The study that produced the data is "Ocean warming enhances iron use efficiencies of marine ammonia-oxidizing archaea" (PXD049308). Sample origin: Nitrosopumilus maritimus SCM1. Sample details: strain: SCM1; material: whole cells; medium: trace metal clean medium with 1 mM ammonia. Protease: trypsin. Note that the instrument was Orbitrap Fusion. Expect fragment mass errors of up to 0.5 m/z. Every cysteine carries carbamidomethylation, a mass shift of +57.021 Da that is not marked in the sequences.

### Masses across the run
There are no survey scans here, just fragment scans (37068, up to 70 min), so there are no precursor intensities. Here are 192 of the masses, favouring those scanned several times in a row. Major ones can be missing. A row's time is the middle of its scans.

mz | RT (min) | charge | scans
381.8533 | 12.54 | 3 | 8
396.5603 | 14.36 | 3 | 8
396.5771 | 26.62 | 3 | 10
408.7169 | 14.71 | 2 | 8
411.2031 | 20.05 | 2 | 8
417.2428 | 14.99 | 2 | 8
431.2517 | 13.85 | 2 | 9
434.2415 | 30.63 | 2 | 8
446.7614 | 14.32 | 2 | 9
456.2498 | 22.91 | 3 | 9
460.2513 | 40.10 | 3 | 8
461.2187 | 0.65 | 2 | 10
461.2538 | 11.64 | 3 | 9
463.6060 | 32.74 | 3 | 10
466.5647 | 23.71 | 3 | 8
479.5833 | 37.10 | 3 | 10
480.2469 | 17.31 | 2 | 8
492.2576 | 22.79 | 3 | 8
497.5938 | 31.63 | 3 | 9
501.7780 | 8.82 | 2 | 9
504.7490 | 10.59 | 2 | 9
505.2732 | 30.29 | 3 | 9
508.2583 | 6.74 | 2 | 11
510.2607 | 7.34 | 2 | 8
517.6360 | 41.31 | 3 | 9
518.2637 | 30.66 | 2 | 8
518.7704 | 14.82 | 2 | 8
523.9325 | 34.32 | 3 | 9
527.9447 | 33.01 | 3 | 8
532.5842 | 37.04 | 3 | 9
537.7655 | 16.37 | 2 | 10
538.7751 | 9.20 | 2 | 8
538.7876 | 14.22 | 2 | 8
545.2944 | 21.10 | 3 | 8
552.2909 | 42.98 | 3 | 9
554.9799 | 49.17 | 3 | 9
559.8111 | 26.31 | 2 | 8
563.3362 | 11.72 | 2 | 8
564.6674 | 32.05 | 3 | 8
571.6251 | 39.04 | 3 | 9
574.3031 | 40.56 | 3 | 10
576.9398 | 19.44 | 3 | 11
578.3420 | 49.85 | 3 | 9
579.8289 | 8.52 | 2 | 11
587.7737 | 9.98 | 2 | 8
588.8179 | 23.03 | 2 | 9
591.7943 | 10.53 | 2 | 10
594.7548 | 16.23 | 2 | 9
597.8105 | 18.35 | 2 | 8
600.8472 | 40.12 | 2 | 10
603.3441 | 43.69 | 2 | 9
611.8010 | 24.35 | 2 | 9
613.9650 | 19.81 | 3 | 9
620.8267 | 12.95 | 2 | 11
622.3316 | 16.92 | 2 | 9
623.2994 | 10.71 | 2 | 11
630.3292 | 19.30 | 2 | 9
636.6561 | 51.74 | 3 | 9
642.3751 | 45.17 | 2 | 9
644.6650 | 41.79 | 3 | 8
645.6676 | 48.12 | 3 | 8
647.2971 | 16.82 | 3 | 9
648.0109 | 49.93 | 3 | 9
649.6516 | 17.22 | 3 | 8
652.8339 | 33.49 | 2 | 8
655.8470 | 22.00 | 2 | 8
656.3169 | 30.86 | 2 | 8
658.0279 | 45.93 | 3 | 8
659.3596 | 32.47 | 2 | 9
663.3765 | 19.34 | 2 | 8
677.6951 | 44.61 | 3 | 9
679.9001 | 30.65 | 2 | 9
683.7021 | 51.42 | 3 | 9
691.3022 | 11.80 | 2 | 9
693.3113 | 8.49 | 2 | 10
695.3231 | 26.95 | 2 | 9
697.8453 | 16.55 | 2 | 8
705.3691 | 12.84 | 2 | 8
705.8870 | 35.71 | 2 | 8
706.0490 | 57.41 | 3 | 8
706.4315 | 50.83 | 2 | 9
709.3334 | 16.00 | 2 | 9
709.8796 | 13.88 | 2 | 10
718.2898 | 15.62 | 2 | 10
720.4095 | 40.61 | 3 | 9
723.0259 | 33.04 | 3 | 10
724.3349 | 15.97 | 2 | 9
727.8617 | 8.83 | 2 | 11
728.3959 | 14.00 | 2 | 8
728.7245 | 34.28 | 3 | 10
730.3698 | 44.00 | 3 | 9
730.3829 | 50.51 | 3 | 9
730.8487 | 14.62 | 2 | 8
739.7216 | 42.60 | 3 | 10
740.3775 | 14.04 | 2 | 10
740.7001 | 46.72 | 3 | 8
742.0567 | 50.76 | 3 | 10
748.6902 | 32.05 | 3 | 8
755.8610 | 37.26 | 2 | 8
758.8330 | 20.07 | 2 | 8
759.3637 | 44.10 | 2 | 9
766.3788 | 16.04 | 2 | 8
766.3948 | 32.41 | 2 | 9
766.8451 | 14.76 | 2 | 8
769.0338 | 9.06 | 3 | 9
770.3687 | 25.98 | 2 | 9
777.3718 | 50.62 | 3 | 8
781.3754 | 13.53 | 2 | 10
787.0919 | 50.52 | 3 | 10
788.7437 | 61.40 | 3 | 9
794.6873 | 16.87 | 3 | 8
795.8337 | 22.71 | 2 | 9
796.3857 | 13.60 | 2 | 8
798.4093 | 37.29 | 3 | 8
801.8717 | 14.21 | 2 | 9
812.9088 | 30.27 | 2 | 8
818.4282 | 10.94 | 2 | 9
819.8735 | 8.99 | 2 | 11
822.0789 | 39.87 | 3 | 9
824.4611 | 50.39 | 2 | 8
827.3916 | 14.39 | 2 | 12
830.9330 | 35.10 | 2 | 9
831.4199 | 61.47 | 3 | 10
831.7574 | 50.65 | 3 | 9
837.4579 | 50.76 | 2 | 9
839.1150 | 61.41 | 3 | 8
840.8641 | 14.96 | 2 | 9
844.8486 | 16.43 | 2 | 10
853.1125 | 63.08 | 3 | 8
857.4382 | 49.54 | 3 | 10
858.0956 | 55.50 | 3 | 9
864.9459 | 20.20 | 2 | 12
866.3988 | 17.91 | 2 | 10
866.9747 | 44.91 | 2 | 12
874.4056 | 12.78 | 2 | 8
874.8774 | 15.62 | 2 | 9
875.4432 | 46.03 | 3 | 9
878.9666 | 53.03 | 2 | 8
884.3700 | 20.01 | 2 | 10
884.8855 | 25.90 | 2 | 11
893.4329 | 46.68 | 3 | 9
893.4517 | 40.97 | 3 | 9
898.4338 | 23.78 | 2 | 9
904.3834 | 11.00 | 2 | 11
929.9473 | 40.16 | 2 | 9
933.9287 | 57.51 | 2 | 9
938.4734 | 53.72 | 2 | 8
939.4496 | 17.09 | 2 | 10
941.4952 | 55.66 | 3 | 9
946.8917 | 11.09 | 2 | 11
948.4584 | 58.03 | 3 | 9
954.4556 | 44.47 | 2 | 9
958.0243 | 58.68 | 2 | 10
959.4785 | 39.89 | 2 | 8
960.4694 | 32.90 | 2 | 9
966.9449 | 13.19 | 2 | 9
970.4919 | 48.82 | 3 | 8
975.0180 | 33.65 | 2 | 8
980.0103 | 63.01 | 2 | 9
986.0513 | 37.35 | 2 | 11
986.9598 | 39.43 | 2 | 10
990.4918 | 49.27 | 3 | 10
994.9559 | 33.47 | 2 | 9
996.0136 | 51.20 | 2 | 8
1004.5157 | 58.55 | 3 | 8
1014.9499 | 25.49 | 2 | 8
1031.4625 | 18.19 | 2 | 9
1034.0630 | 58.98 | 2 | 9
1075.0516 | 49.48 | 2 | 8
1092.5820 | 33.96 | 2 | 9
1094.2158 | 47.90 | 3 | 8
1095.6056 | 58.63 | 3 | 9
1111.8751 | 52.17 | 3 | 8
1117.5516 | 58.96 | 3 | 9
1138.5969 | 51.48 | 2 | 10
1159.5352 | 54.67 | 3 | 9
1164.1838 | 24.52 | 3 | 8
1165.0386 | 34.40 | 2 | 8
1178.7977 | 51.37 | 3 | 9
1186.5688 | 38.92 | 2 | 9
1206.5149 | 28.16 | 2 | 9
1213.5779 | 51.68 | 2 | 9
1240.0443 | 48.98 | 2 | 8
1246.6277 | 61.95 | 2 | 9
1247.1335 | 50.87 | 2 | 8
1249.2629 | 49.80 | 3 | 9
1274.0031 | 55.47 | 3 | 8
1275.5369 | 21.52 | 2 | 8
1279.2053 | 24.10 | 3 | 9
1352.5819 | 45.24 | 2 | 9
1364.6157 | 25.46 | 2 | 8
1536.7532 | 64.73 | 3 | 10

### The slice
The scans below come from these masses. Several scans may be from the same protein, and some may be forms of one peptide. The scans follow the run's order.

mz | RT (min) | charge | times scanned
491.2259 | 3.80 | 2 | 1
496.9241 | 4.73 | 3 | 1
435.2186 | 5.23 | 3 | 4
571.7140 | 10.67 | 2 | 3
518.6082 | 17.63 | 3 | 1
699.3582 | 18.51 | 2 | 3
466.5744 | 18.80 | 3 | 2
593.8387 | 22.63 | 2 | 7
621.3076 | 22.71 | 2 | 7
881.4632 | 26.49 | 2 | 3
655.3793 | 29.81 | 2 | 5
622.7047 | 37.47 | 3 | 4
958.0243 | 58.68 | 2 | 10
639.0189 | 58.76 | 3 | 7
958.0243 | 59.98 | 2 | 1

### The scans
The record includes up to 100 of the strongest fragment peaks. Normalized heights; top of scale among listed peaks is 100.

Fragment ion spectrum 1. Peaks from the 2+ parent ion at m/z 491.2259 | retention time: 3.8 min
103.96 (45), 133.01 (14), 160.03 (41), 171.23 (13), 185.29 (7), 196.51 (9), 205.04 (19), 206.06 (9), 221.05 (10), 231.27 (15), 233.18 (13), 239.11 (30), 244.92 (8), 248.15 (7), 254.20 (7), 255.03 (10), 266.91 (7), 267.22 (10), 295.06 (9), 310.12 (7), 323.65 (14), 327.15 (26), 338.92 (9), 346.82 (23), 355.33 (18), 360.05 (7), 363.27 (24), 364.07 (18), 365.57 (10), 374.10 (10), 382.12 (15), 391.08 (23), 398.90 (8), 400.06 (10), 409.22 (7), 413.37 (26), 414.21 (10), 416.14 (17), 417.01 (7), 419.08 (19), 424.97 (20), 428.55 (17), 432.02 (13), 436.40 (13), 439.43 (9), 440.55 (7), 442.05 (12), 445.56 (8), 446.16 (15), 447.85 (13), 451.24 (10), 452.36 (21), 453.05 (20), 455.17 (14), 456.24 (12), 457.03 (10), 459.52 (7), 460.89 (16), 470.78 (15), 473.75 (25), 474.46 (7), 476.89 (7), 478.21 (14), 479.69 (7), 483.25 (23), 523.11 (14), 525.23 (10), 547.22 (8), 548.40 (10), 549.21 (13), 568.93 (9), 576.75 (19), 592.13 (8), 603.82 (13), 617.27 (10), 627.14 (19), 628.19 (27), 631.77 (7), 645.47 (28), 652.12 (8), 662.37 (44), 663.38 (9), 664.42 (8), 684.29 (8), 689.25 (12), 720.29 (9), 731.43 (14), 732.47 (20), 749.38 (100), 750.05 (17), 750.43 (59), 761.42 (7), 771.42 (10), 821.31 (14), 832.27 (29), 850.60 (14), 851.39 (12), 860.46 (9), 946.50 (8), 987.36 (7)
Explained peaks: y3 +STR 363.27, y5 +GQ 548.40, y6 +N 662.37, y7 +S 749.38, y8 +T 850.60, b2 +MT 233.18, b4-H2O 416.14, b7-NH3 689.25, a2 205.04, y6 13C 663.38
Interpretation: MTSNGQSTR (prob. 0.99)
From: Small ribosomal subunit protein uS5 (Nmar_0399, A9A596)

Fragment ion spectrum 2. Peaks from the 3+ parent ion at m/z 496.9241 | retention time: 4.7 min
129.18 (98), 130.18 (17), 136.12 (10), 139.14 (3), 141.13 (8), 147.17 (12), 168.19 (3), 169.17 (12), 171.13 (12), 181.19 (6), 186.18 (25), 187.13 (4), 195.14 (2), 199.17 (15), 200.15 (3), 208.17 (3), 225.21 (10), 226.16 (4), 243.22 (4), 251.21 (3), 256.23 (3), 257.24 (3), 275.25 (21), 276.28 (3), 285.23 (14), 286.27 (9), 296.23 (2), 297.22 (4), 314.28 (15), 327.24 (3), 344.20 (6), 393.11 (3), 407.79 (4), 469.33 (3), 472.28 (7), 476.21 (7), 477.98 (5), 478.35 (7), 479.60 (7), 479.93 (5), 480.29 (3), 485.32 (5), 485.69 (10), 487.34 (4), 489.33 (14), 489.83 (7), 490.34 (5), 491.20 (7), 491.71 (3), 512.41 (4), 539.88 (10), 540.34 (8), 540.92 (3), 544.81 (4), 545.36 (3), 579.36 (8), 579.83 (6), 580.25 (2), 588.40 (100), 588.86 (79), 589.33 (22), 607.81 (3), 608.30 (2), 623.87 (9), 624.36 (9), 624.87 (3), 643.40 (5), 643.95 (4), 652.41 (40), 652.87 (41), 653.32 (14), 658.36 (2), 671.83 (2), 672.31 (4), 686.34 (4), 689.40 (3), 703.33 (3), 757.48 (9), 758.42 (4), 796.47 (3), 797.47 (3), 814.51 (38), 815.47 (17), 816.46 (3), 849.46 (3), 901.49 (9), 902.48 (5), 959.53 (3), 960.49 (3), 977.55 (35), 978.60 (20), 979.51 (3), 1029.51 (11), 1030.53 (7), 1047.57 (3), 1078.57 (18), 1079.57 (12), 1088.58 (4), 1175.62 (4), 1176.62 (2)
Explained peaks: y1 +K 147.17, y3 +GA 275.25, y5 +PD 487.34, y6 +R 643.40, y8 +GG 757.48, y9 +G 814.51, y9^2 407.79, y10 +Y 977.55, y10^2 489.33, y11 +T 1078.57, y11^2 539.88, y12 +P 1175.62, y12^2 588.40, y13^2 +A 623.87, y14^2 +G 652.41, b2 +GK 186.18, b3 +G 243.22, b4 +A 314.28, b6 +PT 512.41, y1-H2O 129.18, y5-H2O 469.33, y12-H2O^2 579.36, b2-H2O 168.19, b2-NH3 169.17, b3-H2O 225.21, b4-H2O 296.23, b4-NH3 297.22, b7-NH3 658.36, Imm-Y 136.12, y8 13C 758.42, y9 13C 815.47, y10 13C 978.60, y11 13C 1079.57, y12 13C 1176.62
Interpretation: GKGAPTYGGGRPDGAK (prob. 0.99)
From: Small ribosomal subunit protein uS5 (Nmar_0399, A9A596)

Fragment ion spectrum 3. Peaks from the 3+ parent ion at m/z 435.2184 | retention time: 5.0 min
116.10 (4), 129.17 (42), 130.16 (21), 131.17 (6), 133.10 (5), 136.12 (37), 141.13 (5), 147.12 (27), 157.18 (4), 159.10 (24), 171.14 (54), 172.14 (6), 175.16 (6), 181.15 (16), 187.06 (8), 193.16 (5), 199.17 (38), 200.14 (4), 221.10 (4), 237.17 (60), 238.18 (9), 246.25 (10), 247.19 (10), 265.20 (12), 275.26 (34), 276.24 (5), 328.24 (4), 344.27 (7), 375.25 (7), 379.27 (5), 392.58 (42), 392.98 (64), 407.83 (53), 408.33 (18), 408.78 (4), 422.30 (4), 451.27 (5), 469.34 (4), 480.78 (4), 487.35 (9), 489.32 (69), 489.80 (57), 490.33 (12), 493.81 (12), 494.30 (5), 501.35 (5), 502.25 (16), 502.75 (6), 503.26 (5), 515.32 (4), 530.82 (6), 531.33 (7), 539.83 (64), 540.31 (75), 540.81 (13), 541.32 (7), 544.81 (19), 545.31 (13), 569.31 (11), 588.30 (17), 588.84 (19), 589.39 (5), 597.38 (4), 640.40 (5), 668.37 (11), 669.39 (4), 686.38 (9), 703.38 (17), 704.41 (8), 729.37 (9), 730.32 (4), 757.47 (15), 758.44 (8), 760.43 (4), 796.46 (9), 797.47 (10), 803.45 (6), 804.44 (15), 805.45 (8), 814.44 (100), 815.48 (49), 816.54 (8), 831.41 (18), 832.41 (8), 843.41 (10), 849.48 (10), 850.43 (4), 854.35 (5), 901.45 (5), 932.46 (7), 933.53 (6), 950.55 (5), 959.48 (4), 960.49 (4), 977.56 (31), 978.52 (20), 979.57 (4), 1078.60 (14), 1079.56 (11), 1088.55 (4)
Compared with scan 2, the neutral mass is about 185.12 Da lighter. Recurring here: that scan's y8, y9, y9^2, y10, y10^2, y11, y11^2 and y12^2.
Explained peaks: y1 +K 147.12, y3 +GA 275.26, y5 +PD 487.35, y8 +GGR 757.47, y8^2 379.27, y9 +G 814.44, y9^2 407.83, y10 +Y 977.56, y10^2 489.32, y11 +T 1078.60, y11^2 539.83, y12^2 +P 588.30, y12^3 392.98, b11^2 515.32, y5-H2O 469.34, y9-H2O 796.46, y9-NH3 797.47, y10-H2O 959.48, y10-NH3 960.49, b2 or y1-H2O 129.17, Imm-Y 136.12, y8 13C 758.44, y9 13C 815.48, y10 13C 978.52, y11 13C 1079.56
Interpretation: GAPTYGGGRPDGAK (prob. 0.99)
From: Small ribosomal subunit protein uS5 (Nmar_0399, A9A596)

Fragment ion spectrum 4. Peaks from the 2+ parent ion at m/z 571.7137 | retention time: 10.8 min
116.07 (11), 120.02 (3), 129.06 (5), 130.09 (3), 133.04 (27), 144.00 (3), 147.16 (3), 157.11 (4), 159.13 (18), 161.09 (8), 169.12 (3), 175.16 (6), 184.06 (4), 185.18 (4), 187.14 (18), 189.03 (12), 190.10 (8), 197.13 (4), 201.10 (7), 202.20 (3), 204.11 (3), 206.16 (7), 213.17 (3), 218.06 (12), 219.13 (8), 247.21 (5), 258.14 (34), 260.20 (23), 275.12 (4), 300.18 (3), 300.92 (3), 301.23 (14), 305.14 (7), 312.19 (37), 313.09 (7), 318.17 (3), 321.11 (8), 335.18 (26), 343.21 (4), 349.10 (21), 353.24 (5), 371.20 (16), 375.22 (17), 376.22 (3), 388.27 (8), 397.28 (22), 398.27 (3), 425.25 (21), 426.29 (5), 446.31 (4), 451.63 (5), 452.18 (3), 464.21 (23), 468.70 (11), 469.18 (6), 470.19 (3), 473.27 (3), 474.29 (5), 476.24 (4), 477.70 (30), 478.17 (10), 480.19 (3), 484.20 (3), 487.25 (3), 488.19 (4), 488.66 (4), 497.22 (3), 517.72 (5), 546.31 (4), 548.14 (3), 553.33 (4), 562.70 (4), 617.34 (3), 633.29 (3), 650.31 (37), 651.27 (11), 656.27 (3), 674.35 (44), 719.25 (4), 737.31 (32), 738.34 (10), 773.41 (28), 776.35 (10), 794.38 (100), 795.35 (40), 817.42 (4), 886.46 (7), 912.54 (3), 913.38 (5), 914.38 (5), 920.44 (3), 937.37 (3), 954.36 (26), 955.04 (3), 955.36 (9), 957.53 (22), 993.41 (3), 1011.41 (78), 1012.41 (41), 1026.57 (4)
Explained peaks: y1 +R 175.16, y2 +C 335.18, y3 +E 464.21, y4 +W 650.31, y5 +S 737.31, y6 +G 794.38, y7 +C 954.36, y7^2 477.70, y8 +G 1011.41, b2 +MG 189.03, b3 +C 349.10, y1-H2O 157.11, y2-NH3 318.17, y4-NH3 633.29, y6-H2O 776.35, y7-NH3 937.37, y7-H2O^2 468.70, y8-H2O 993.41, a2 161.09, a3 321.11, Imm-W 159.13, y4 13C 651.27, y5 13C 738.34, y6 13C 795.35, y8 13C 1012.41
Interpretation: MGCGSWECR (prob. 0.99)
From: Small ribosomal subunit protein uS5 (Nmar_0399, A9A596)

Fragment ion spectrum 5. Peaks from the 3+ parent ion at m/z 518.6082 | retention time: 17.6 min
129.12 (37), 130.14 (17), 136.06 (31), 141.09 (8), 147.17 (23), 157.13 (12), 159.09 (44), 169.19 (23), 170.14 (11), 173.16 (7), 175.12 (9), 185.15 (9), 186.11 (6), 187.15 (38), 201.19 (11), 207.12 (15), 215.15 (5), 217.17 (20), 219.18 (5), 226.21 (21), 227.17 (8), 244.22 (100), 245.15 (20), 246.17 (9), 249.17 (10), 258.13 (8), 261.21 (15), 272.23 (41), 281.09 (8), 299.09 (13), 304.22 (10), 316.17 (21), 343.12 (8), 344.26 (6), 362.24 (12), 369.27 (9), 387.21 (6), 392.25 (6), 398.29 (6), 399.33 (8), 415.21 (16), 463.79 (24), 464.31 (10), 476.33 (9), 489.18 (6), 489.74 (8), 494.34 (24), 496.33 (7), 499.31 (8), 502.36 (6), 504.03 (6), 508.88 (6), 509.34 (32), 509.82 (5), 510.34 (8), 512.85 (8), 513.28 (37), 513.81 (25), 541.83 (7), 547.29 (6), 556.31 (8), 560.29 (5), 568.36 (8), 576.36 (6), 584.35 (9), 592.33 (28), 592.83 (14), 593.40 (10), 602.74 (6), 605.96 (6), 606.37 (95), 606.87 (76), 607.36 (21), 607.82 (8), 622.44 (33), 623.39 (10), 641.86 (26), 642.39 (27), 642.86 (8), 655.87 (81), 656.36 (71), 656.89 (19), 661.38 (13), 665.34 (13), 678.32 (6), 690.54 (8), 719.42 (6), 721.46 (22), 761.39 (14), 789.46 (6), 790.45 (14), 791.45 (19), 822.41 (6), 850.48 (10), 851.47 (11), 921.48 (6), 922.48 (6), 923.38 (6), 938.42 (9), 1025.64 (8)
Explained peaks: y1 +K 147.17, y2 +P 244.22, y3 +V 343.12, b2^2 +RR 157.13, b6^2 399.33, b7^2 +E 463.79, b8 +V 1025.64, b8^2 513.28, b9^2 +W 606.37, b10^2 +V 655.87, y2-H2O 226.21, a1 or y1-H2O 129.12, precursor-H2O^3 512.85, Imm-W 159.09
Interpretation: RREPEEEVWVPK (prob. 0.99)
From: Small ribosomal subunit protein uS5 (Nmar_0399, A9A596)

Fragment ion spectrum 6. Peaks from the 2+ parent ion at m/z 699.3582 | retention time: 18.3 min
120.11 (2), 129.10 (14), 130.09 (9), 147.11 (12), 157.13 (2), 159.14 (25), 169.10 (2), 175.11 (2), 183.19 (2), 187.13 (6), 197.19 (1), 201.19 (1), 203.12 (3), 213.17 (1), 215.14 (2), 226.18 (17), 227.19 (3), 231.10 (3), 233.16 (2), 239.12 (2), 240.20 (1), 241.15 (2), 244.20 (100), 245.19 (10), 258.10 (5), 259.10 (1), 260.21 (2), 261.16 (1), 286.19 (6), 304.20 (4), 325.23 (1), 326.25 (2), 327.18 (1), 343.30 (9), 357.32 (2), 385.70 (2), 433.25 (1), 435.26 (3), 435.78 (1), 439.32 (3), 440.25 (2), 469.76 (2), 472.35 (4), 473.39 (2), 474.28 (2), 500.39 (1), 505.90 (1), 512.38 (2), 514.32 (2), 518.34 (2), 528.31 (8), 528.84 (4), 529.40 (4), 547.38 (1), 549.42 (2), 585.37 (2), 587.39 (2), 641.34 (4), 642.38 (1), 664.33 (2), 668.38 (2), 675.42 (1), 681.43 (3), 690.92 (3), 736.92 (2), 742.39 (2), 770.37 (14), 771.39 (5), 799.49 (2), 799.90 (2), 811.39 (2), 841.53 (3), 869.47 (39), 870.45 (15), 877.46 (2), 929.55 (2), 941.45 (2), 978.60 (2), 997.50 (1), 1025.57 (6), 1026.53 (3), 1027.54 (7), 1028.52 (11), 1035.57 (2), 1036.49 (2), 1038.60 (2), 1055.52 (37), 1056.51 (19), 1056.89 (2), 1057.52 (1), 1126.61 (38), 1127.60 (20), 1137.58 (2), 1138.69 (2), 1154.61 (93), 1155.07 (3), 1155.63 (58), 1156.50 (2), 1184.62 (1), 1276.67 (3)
Compared with scan 5, this peptide measures about 156.10 Da lighter. Recurring here: scan 5's y1, y2 and y3. Moved by the same mass, divided by the ion's charge: scan 5's b8 to 869.47 (b7 here), b9^2 to 528.31 (b8^2 here).
Explained peaks: y1 +K 147.11, y2 +P 244.20, y3 +V 343.30, y4 +W 529.40, b2 +RE 286.19, b5 +PEE 641.34, b6 +E 770.37, b7 +V 869.47, b8 +W 1055.52, b8^2 528.31, b9 +V 1154.61, y2-H2O 226.18, y3-NH3 326.25, a2 258.10, a7 841.53, a8 1027.54, a9 1126.61, a1 or y1-H2O 129.10, Imm-W 159.14, b5 13C 642.38, b6 13C 771.39, b7 13C 870.45, b8 13C 1056.51
Interpretation: REPEEEVWVPK (prob. 0.99)
From: Small ribosomal subunit protein uS5 (Nmar_0399, A9A596)

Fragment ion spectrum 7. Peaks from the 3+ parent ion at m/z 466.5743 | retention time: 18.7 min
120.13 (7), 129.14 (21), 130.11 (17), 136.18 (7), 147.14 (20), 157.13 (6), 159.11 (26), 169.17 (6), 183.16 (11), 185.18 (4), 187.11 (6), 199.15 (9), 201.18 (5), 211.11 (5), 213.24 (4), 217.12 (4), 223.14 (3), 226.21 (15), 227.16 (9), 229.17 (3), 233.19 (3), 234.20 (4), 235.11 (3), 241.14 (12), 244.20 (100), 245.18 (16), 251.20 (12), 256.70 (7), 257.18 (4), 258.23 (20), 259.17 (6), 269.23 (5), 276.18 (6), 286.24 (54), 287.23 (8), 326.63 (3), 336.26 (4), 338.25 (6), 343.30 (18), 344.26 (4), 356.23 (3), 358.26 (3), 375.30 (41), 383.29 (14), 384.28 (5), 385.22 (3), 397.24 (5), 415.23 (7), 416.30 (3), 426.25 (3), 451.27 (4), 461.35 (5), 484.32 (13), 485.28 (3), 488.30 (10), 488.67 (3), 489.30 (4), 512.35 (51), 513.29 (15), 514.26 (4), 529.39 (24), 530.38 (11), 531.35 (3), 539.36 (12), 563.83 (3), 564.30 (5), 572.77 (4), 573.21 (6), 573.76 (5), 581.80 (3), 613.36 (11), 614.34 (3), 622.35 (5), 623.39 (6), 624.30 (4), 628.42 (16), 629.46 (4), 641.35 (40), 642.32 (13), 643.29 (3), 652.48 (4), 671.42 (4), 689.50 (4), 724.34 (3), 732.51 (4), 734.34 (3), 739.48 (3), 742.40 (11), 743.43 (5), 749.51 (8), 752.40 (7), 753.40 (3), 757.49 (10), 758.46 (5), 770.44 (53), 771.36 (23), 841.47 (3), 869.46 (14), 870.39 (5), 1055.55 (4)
Same neutral mass as scan 6, at another charge and at about the same time. Shared peaks include scan 6's b5, b6, b7, b8, y1, y2, y3 and y4.
Explained peaks: y1 +K 147.14, y2 +P 244.20, y3 +V 343.30, y4 +W 529.39, y5 +V 628.42, y6 +E 757.49, b2 +RE 286.24, b3 +P 383.29, b4 +E 512.35, b5 +E 641.35, b6 +E 770.44, b7 +V 869.46, b8 +W 1055.55, y2-H2O 226.21, b2-NH3 269.23, b5-H2O 623.39, b6-H2O 752.40, a2 258.23, a4 484.32, a1 or y1-H2O 129.14, Imm-W 159.11, b3 13C 384.28, b4 13C 513.29, y4 13C 530.38, y5 13C 629.46, b5 13C 642.32, y6 13C 758.46, b6 13C 771.36, b7 13C 870.39
Interpretation: REPEEEVWVPK (prob. 0.99)
From: Small ribosomal subunit protein uS5 (Nmar_0399, A9A596)

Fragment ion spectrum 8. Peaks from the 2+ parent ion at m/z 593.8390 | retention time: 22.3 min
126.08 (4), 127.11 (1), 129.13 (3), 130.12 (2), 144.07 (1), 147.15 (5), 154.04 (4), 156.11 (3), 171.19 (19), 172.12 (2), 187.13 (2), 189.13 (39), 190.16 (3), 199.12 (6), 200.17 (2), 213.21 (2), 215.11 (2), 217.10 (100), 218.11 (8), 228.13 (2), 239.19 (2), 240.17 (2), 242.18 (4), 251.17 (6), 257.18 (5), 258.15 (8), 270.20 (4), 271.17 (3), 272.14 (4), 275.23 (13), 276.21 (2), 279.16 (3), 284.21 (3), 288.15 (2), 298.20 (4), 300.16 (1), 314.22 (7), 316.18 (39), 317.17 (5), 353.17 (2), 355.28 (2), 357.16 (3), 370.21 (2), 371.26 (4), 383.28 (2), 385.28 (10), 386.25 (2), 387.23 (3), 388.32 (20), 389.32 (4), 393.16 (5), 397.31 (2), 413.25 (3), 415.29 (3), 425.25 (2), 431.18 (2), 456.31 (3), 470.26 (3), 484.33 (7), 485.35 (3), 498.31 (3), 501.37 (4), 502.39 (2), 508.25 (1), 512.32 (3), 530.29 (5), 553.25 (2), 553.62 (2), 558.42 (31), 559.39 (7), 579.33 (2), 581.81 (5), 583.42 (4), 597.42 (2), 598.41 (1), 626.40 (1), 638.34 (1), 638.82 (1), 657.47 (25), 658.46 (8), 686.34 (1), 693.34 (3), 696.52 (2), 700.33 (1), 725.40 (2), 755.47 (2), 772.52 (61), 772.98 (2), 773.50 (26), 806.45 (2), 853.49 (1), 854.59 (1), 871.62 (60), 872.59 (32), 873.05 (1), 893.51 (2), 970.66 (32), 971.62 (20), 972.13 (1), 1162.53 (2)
Explained peaks: y1 +K 147.15, y2 +Q 275.23, y3 +I 388.32, y4 +I 501.37, y5 +G 558.42, y6 +V 657.47, y7 +D 772.52, y8 +V 871.62, y9 +V 970.66, b2 +SE 217.10, b3 +V 316.18, b4 +V 415.29, b5 +D 530.29, y1-H2O 129.13, y2-H2O 257.18, y2-NH3 258.15, y3-NH3 371.26, y4-NH3 484.33, b2-H2O 199.12, b3-H2O 298.20, b5-H2O 512.32, a2 189.13, a3 288.15, a4 387.23, y3 13C 389.32, y4-NH3 13C 485.35, y4 13C 502.39, y5 13C 559.39, y6 13C 658.46, y8 13C 872.59, y9 13C 971.62
Interpretation: SEVVDVGIIQK (prob. 0.99)
From: Small ribosomal subunit protein uS5 (Nmar_0399, A9A596)

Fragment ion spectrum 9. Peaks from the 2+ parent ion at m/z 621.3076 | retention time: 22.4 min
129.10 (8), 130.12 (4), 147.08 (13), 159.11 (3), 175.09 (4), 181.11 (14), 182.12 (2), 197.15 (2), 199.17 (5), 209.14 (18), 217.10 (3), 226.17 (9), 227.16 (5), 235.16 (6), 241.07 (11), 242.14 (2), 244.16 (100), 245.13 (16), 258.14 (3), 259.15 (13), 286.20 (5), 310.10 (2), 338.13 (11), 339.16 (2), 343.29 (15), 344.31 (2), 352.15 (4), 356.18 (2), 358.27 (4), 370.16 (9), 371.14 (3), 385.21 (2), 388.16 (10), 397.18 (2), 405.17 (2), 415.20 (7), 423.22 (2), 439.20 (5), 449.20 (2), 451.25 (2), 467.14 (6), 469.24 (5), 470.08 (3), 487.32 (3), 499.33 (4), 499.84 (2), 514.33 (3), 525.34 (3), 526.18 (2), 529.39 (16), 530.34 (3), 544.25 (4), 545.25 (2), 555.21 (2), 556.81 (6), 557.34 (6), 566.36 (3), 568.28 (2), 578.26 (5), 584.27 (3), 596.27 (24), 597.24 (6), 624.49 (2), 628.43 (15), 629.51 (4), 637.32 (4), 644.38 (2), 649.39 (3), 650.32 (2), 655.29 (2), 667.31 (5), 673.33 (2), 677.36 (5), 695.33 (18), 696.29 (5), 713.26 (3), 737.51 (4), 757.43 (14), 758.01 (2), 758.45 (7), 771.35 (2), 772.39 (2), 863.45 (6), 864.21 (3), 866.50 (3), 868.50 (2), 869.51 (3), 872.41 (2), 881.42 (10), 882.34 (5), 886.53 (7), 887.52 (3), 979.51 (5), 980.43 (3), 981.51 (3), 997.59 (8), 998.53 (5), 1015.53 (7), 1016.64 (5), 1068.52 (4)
Compared with scan 7, this peptide measures about 156.10 Da lighter. Recurring here: that scan's y1, y2, y3, y4, y5 and y6. Moved by the same mass: that scan's b4 to 356.18 (b3 here), b7 to 713.26 (b6 here).
Explained peaks: y1 +K 147.08, y2 +P 244.16, y3 +V 343.29, y4 +W 529.39, y5 +V 628.43, y6 +E 757.43, y7 +E 886.53, y8 +E 1015.53, b3 +EPE 356.18, b6 +EEV 713.26, y1-H2O 129.10, y2-H2O 226.17, y7-H2O 868.50, y7-NH3 869.51, y8-H2O 997.59, b2-H2O 209.14, b3-H2O 338.13, b4-H2O 467.14, b5-H2O 596.27, b6-H2O 695.33, b7-H2O 881.42, a2 199.17, Imm-W 159.11, y4 13C 530.34, b5-H2O 13C 597.24, y5 13C 629.51, b6-H2O 13C 696.29, b7-H2O 13C 882.34, y7 13C 887.52, y8 13C 1016.64
Interpretation: EPEEEVWVPK (prob. 0.99)
From: Small ribosomal subunit protein uS5 (Nmar_0399, A9A596)

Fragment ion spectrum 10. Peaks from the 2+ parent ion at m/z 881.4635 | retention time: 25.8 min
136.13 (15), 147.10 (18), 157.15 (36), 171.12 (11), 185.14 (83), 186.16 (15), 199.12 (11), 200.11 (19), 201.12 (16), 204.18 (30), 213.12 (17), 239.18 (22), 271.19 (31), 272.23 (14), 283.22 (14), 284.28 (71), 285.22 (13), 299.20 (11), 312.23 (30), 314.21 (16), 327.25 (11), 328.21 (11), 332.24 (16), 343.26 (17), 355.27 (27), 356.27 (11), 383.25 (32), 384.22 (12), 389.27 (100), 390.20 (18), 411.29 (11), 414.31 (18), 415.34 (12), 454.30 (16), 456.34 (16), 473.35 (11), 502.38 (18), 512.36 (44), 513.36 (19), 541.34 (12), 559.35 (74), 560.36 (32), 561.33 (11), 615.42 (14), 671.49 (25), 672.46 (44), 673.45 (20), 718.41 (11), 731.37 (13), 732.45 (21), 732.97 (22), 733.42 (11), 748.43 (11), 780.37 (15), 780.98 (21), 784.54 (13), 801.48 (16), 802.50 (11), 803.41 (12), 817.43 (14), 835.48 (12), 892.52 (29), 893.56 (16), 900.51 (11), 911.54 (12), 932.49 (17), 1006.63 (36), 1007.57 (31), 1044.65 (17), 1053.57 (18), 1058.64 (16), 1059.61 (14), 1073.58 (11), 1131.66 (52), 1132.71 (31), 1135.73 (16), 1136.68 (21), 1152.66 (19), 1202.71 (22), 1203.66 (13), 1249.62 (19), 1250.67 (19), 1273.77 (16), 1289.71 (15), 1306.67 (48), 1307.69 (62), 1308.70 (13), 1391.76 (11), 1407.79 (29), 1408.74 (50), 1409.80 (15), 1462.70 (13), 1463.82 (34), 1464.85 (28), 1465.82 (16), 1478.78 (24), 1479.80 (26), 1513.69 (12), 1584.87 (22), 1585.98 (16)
Explained peaks: y1 +K 147.10, y2 +G 204.18, y3 +Q 332.24, y4 +G 389.27, y5 +I 502.38, y6 +G 559.35, y7 +L 672.46, y8 +Y 835.48, y9 +G 892.52, y10 +N 1006.63, y11 +E 1135.73, y12 +N 1249.62, y13 +G 1306.67, y14 +T 1407.79, y15 +A 1478.78, b2 +AI 185.14, b3 +V 284.28, b4 +A 355.27, b5 +T 456.34, b6 +G 513.36, y3-H2O 314.21, y6-H2O 541.34, y8-H2O 817.43, b11-NH3 1073.58, a2 157.15, a4 327.25, Imm-Y 136.13, y4 13C 390.20, y6 13C 560.36, y7 13C 673.45, y9 13C 893.56, y12 13C 1250.67, y15 13C 1479.80
Interpretation: AIVATGNENGYLGIGQGK (prob. 0.99)
From: Small ribosomal subunit protein uS5 (Nmar_0399, A9A596)

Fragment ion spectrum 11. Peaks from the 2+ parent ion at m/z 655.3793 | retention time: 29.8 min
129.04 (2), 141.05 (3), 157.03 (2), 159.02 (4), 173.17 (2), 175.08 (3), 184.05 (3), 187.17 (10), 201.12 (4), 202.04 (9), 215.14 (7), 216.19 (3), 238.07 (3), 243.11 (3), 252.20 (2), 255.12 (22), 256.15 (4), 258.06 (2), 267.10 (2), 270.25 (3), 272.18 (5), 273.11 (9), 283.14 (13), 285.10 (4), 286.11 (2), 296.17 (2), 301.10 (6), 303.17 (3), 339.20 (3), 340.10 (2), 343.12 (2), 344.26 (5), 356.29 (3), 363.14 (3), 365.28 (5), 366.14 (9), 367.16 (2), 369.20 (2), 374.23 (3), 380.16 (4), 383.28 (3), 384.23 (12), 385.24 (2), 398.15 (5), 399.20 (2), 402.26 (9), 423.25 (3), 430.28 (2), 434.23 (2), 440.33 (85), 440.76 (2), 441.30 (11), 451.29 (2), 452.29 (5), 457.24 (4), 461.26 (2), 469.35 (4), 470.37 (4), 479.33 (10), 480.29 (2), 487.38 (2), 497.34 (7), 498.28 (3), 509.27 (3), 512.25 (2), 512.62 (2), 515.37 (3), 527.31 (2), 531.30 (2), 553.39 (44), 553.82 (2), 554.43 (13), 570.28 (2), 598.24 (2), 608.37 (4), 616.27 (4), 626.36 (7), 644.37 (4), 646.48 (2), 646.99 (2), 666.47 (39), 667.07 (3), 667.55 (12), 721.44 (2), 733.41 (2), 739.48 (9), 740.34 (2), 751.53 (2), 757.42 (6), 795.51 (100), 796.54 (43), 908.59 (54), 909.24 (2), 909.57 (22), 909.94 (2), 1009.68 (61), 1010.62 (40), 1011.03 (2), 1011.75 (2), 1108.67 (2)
Explained peaks: y1 +R 175.08, y2 +P 272.18, y3 +A 343.12, y4 +P 440.33, y5 +I 553.39, y6 +I 666.47, y7 +E 795.51, y8 +I 908.59, y9 +T 1009.68, y10 +V 1108.67, b3 +GGS 202.04, b4 +V 301.10, b5 +T 402.26, b6 +I 515.37, b7 +E 644.37, b8 +I 757.42, y2-NH3 255.12, y4-NH3 423.25, b3-H2O 184.05, b4-H2O 283.14, b5-H2O 384.23, b6-H2O 497.34, b7-H2O 626.36, b8-H2O 739.48, a4 273.11, a5 374.23, b5-H2O 13C 385.24, b6-H2O 13C 498.28, b8-H2O 13C 740.34, y7 13C 796.54, y9 13C 1010.62
Interpretation: GGSVTIEIIPAPR (prob. 0.99)
From: Small ribosomal subunit protein uS5 (Nmar_0399, A9A596)

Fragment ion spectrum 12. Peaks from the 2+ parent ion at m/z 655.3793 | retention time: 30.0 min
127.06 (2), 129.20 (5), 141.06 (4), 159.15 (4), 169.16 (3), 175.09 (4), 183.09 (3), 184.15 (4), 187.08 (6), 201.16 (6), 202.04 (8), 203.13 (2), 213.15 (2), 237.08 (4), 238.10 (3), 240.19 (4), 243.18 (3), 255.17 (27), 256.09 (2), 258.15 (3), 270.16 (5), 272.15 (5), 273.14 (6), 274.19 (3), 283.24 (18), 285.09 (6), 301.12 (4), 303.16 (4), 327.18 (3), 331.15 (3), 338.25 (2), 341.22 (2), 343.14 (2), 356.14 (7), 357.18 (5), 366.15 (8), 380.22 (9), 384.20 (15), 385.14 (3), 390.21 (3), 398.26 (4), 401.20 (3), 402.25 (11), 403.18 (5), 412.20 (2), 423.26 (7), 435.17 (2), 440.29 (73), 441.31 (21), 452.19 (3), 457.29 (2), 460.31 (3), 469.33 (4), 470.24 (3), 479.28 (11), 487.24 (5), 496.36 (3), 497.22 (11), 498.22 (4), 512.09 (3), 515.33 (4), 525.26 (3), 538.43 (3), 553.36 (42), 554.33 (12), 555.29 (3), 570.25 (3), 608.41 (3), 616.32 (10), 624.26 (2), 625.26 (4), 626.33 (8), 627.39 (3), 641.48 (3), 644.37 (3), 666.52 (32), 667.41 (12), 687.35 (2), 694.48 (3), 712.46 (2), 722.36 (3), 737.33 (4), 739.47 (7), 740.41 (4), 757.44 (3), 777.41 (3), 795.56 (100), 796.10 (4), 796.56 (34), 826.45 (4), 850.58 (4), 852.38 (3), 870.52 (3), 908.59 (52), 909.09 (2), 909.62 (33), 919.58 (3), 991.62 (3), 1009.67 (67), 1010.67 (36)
Same precursor as scan 11 and at about the same time. The peaks in common include scan 11's y1, y2, y4, y5, y6, y7, y8 and y9.
Explained peaks: y1 +R 175.09, y2 +P 272.15, y4 +PA 440.29, y5 +I 553.36, y6 +I 666.52, y7 +E 795.56, y8 +I 908.59, y9 +T 1009.67, b3 +GGS 202.04, b4 +V 301.12, b5 +T 402.25, b6 +I 515.33, b7 +E 644.37, b8 +I 757.44, b9 +I 870.52, y2-NH3 255.17, y4-NH3 423.26, y9-H2O 991.62, b3-H2O 184.15, b4-H2O 283.24, b5-H2O 384.20, b6-H2O 497.22, b7-H2O 626.33, b8-H2O 739.47, a7 616.32, b5-H2O 13C 385.14, y4 13C 441.31, b6-H2O 13C 498.22, y5 13C 554.33, b7-H2O 13C 627.39, y6 13C 667.41, b8-H2O 13C 740.41, y9 13C 1010.67
Interpretation: GGSVTIEIIPAPR (prob. 0.99)
From: Small ribosomal subunit protein uS5 (Nmar_0399, A9A596)

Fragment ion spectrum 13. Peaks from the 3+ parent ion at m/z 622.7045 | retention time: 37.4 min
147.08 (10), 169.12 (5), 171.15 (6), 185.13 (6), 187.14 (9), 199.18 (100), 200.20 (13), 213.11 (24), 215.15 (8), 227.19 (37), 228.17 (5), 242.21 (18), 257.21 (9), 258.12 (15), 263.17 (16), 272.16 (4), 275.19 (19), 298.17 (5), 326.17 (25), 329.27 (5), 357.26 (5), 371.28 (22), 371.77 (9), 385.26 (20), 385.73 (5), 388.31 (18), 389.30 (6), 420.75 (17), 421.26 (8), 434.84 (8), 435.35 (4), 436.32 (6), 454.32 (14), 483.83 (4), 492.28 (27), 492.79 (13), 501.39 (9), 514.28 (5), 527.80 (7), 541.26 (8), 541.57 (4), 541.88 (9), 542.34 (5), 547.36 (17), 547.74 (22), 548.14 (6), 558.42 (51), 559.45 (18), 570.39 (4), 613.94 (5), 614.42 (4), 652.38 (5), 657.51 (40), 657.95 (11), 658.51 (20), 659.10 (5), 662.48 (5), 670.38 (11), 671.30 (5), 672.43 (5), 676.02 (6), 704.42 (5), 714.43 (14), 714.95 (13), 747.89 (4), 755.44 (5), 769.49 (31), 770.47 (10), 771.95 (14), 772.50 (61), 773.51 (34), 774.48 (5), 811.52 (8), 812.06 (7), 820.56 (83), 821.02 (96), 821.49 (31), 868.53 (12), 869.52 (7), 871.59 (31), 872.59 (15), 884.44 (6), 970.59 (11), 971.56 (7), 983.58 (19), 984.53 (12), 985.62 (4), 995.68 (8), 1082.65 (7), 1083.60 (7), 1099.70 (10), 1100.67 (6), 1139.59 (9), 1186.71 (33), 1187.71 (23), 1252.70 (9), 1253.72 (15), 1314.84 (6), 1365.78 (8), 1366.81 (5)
Compared with scan 8, this peptide measures about 679.43 Da heavier. Recurring here: scan 8's y2, y3, y4, y5, y6, y7, y8 and y9. Moved by the same mass: that scan's b3 to 995.68 (b9 here).
Explained peaks: y1 +K 147.08, y2 +Q 275.19, y3 +I 388.31, y4 +I 501.39, y5 +G 558.42, y6 +V 657.51, y6^2 329.27, y7 +D 772.50, y8 +V 871.59, y8^2 436.32, y9 +V 970.59, y10 +E 1099.70, y11 +S 1186.71, y12 +K 1314.84, y12^2 657.95, y13^2 +L 714.43, y14^2 +D 771.95, y15^2 +P 820.56, b2 +LL 227.19, b9 995.68, b13 1365.78, y2-H2O 257.21, y3-NH3 371.28, y7-NH3 755.44, y10-NH3 1082.65, y15-H2O^2 811.52, b4-H2O 421.26, b6-H2O 662.48, a2 199.18, b10^2 or y15^3 547.74, y3 13C 389.30, y5 13C 559.45, y7 13C 773.51, y8 13C 872.59, y9 13C 971.56, y10 13C 1100.67, y11 13C 1187.71, b13 13C 1366.81
Interpretation: LLPDLKSEVVDVGIIQK (prob. 0.99)
From: Small ribosomal subunit protein uS5 (Nmar_0399, A9A596)

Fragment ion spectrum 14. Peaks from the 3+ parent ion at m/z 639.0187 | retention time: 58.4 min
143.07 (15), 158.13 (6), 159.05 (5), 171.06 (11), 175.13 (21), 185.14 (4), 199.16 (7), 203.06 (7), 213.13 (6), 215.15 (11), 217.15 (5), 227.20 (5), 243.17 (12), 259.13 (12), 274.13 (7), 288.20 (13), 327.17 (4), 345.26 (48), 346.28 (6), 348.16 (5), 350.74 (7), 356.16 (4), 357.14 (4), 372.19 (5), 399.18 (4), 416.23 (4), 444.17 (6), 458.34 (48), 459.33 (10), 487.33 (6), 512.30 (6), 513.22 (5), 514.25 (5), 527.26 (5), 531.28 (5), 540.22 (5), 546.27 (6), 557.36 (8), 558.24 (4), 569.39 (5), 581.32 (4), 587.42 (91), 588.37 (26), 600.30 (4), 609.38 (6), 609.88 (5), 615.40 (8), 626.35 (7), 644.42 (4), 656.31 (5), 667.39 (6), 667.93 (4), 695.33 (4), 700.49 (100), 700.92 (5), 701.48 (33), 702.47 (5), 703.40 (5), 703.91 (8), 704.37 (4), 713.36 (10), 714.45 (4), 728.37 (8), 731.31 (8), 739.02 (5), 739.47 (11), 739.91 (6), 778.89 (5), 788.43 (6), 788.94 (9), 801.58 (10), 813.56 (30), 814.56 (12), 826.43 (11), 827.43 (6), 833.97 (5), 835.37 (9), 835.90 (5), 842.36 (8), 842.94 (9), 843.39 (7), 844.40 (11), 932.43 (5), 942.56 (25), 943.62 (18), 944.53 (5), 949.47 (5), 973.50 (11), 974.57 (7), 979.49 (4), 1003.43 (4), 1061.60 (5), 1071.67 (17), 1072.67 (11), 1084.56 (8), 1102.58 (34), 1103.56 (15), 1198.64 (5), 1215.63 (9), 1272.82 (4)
Explained peaks: y1 +R 175.13, y2 +L 288.20, y3 +G 345.26, y4 +L 458.34, y5 +E 587.42, y6 +I 700.49, y7 +I 813.56, y8 +E 942.56, y9 +E 1071.67, b2 +VA 171.06, b5 +SGE 444.17, b6 +I 557.36, b7 +S 644.42, b8 +S 731.31, b9 +L 844.40, b10 +E 973.50, b10^2 487.33, b11 +E 1102.58, b12 +I 1215.63, y5-H2O 569.39, b7-H2O 626.35, b8-H2O 713.36, b9-H2O 826.43, b11-H2O 1084.56, a2 143.07, y4 13C 459.33, y5 13C 588.37, b8-H2O 13C 714.45, b9-H2O 13C 827.43, y8 13C 943.62, b10 13C 974.57, y9 13C 1072.67, b11 13C 1103.56
Interpretation: VASGEISSLEEIIELGLR (prob. 0.99)
From: Small ribosomal subunit protein uS5 (Nmar_0399, A9A596)

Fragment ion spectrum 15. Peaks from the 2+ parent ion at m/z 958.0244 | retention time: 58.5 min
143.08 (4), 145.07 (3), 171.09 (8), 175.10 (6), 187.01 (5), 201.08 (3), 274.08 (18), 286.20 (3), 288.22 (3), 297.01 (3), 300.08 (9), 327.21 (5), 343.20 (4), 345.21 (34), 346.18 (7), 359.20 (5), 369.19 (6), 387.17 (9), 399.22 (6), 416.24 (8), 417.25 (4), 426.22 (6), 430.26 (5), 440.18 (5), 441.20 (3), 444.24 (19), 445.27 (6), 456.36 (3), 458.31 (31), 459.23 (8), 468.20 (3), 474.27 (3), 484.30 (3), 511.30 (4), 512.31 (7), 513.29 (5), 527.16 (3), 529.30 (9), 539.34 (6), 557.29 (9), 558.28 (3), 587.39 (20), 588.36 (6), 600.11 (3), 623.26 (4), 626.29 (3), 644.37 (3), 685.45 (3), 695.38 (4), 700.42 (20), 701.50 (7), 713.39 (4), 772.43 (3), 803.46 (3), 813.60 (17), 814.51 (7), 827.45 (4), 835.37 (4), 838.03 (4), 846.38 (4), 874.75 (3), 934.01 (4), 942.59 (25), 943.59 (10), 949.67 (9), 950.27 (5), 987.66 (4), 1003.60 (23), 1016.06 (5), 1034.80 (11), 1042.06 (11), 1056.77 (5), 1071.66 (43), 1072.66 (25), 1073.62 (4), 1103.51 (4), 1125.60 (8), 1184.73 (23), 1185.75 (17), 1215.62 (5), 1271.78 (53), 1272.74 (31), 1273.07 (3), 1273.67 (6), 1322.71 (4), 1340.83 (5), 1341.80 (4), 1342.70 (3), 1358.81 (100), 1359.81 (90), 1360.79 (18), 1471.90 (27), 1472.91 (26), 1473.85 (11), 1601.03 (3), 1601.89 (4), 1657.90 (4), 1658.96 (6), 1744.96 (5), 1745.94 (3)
The same neutral mass as scan 14, at another charge and at about the same time. Recurring here: that scan's y2, y3, y4, y5, y6, y7, y8 and y9.
Explained peaks: y1 +R 175.10, y2 +L 288.22, y3 +G 345.21, y4 +L 458.31, y5 +E 587.39, y6 +I 700.42, y7 +I 813.60, y8 +E 942.59, y9 +E 1071.66, y10 +L 1184.73, y11 +S 1271.78, y12 +S 1358.81, y13 +I 1471.90, y14 +E 1601.03, y15 +G 1657.90, y16 +S 1744.96, b2 +VA 171.09, b5 +SGE 444.24, b6 +I 557.29, b7 +S 644.37, b12 1215.62, y3-H2O 327.21, y12-H2O 1340.83, b5-H2O 426.22, b6-H2O 539.34, b7-H2O 626.29, b8-H2O 713.39, a2 143.08, a5 416.24, a6 529.30, b5 13C 445.27, y4 13C 459.23, b6 13C 558.28, y5 13C 588.36, y6 13C 701.50, y7 13C 814.51, y8 13C 943.59, y9 13C 1072.66, y10 13C 1185.75, y11 13C 1272.74, y12 13C 1359.81, y13 13C 1472.91, y14 13C 1601.89, y16 13C 1745.94
Interpretation: VASGEISSLEEIIELGLR (prob. 0.99)
From: Small ribosomal subunit protein uS5 (Nmar_0399, A9A596)

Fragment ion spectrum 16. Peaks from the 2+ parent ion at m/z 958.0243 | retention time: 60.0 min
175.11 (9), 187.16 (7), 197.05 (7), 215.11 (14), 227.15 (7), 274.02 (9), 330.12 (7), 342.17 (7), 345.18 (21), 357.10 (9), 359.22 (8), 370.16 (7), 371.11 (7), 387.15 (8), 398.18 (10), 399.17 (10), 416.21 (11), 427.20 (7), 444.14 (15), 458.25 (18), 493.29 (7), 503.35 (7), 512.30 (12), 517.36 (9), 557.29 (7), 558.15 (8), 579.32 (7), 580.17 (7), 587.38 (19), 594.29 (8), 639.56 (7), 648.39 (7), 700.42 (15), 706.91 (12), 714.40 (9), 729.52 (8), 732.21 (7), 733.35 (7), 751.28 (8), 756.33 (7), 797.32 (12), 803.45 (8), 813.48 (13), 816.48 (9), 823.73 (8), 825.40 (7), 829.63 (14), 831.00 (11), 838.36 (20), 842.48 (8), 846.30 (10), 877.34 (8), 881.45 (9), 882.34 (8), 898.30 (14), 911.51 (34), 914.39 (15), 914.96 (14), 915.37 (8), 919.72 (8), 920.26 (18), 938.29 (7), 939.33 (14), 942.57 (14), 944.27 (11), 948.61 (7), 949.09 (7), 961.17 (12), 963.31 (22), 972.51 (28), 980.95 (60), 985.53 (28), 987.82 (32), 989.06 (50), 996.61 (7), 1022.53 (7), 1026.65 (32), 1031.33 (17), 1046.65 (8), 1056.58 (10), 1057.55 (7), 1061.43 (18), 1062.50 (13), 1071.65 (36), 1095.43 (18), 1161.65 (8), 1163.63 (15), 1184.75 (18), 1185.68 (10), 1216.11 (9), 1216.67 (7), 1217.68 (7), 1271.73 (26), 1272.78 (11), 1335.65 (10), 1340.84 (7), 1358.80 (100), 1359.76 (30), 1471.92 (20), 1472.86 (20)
Same precursor as scan 15. Recurring here: scan 15's y6, y7, y8, y9, y10, y11, y12 and y13.
Explained peaks: y1 +R 175.11, y3 +GL 345.18, y4 +L 458.25, y5 +E 587.38, y6 +I 700.42, y7 +I 813.48, y8 +E 942.57, y9 +E 1071.65, y10 +L 1184.75, y11 +S 1271.73, y12 +S 1358.80, y13 +I 1471.92, y15^2 +GE 829.63, b5 444.14, b6 +I 557.29, y12-H2O 1340.84, b5-NH3 427.20, a5 416.21, a9 816.48, precursor-H2O^2 949.09, y10 13C 1185.68, y11 13C 1272.78, y12 13C 1359.76, y13 13C 1472.86
Interpretation: VASGEISSLEEIIELGLR (prob. 0.99)
From: Small ribosomal subunit protein uS5 (Nmar_0399, A9A596)

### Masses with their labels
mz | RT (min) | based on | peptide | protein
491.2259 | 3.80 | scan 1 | MTSNGQSTR | Small ribosomal subunit protein uS5 (A9A596)
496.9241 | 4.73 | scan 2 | GKGAPTYGGGRPDGAK | Small ribosomal subunit protein uS5 (A9A596)
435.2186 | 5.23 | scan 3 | GAPTYGGGRPDGAK | Small ribosomal subunit protein uS5 (A9A596)
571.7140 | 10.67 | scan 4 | MGCGSWECR | Small ribosomal subunit protein uS5 (A9A596)
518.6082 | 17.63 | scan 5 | RREPEEEVWVPK | Small ribosomal subunit protein uS5 (A9A596)
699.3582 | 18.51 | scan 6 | REPEEEVWVPK | Small ribosomal subunit protein uS5 (A9A596)
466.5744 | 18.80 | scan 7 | REPEEEVWVPK | Small ribosomal subunit protein uS5 (A9A596)
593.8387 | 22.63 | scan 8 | SEVVDVGIIQK | Small ribosomal subunit protein uS5 (A9A596)
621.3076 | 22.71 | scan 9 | EPEEEVWVPK | Small ribosomal subunit protein uS5 (A9A596)
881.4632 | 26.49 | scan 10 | AIVATGNENGYLGIGQGK | Small ribosomal subunit protein uS5 (A9A596)
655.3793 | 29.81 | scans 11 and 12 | GGSVTIEIIPAPR | Small ribosomal subunit protein uS5 (A9A596)
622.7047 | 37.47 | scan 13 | LLPDLKSEVVDVGIIQK | Small ribosomal subunit protein uS5 (A9A596)
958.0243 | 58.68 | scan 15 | VASGEISSLEEIIELGLR | Small ribosomal subunit protein uS5 (A9A596)
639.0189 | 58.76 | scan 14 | VASGEISSLEEIIELGLR | Small ribosomal subunit protein uS5 (A9A596)
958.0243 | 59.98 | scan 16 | VASGEISSLEEIIELGLR | Small ribosomal subunit protein uS5 (A9A596)

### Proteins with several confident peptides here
- Scans 1, 2, 3, 4, 5, 6, 7, 8, 9, 10, 11, 12, 13, 14, 15 and 16: 12 peptides of Small ribosomal subunit protein uS5 (Nmar_0399, A9A596). These scans cover residues 15-30, 38-49, 56-73, 83-108, 111-128, 152-160 and 175-187 of its 238 residues.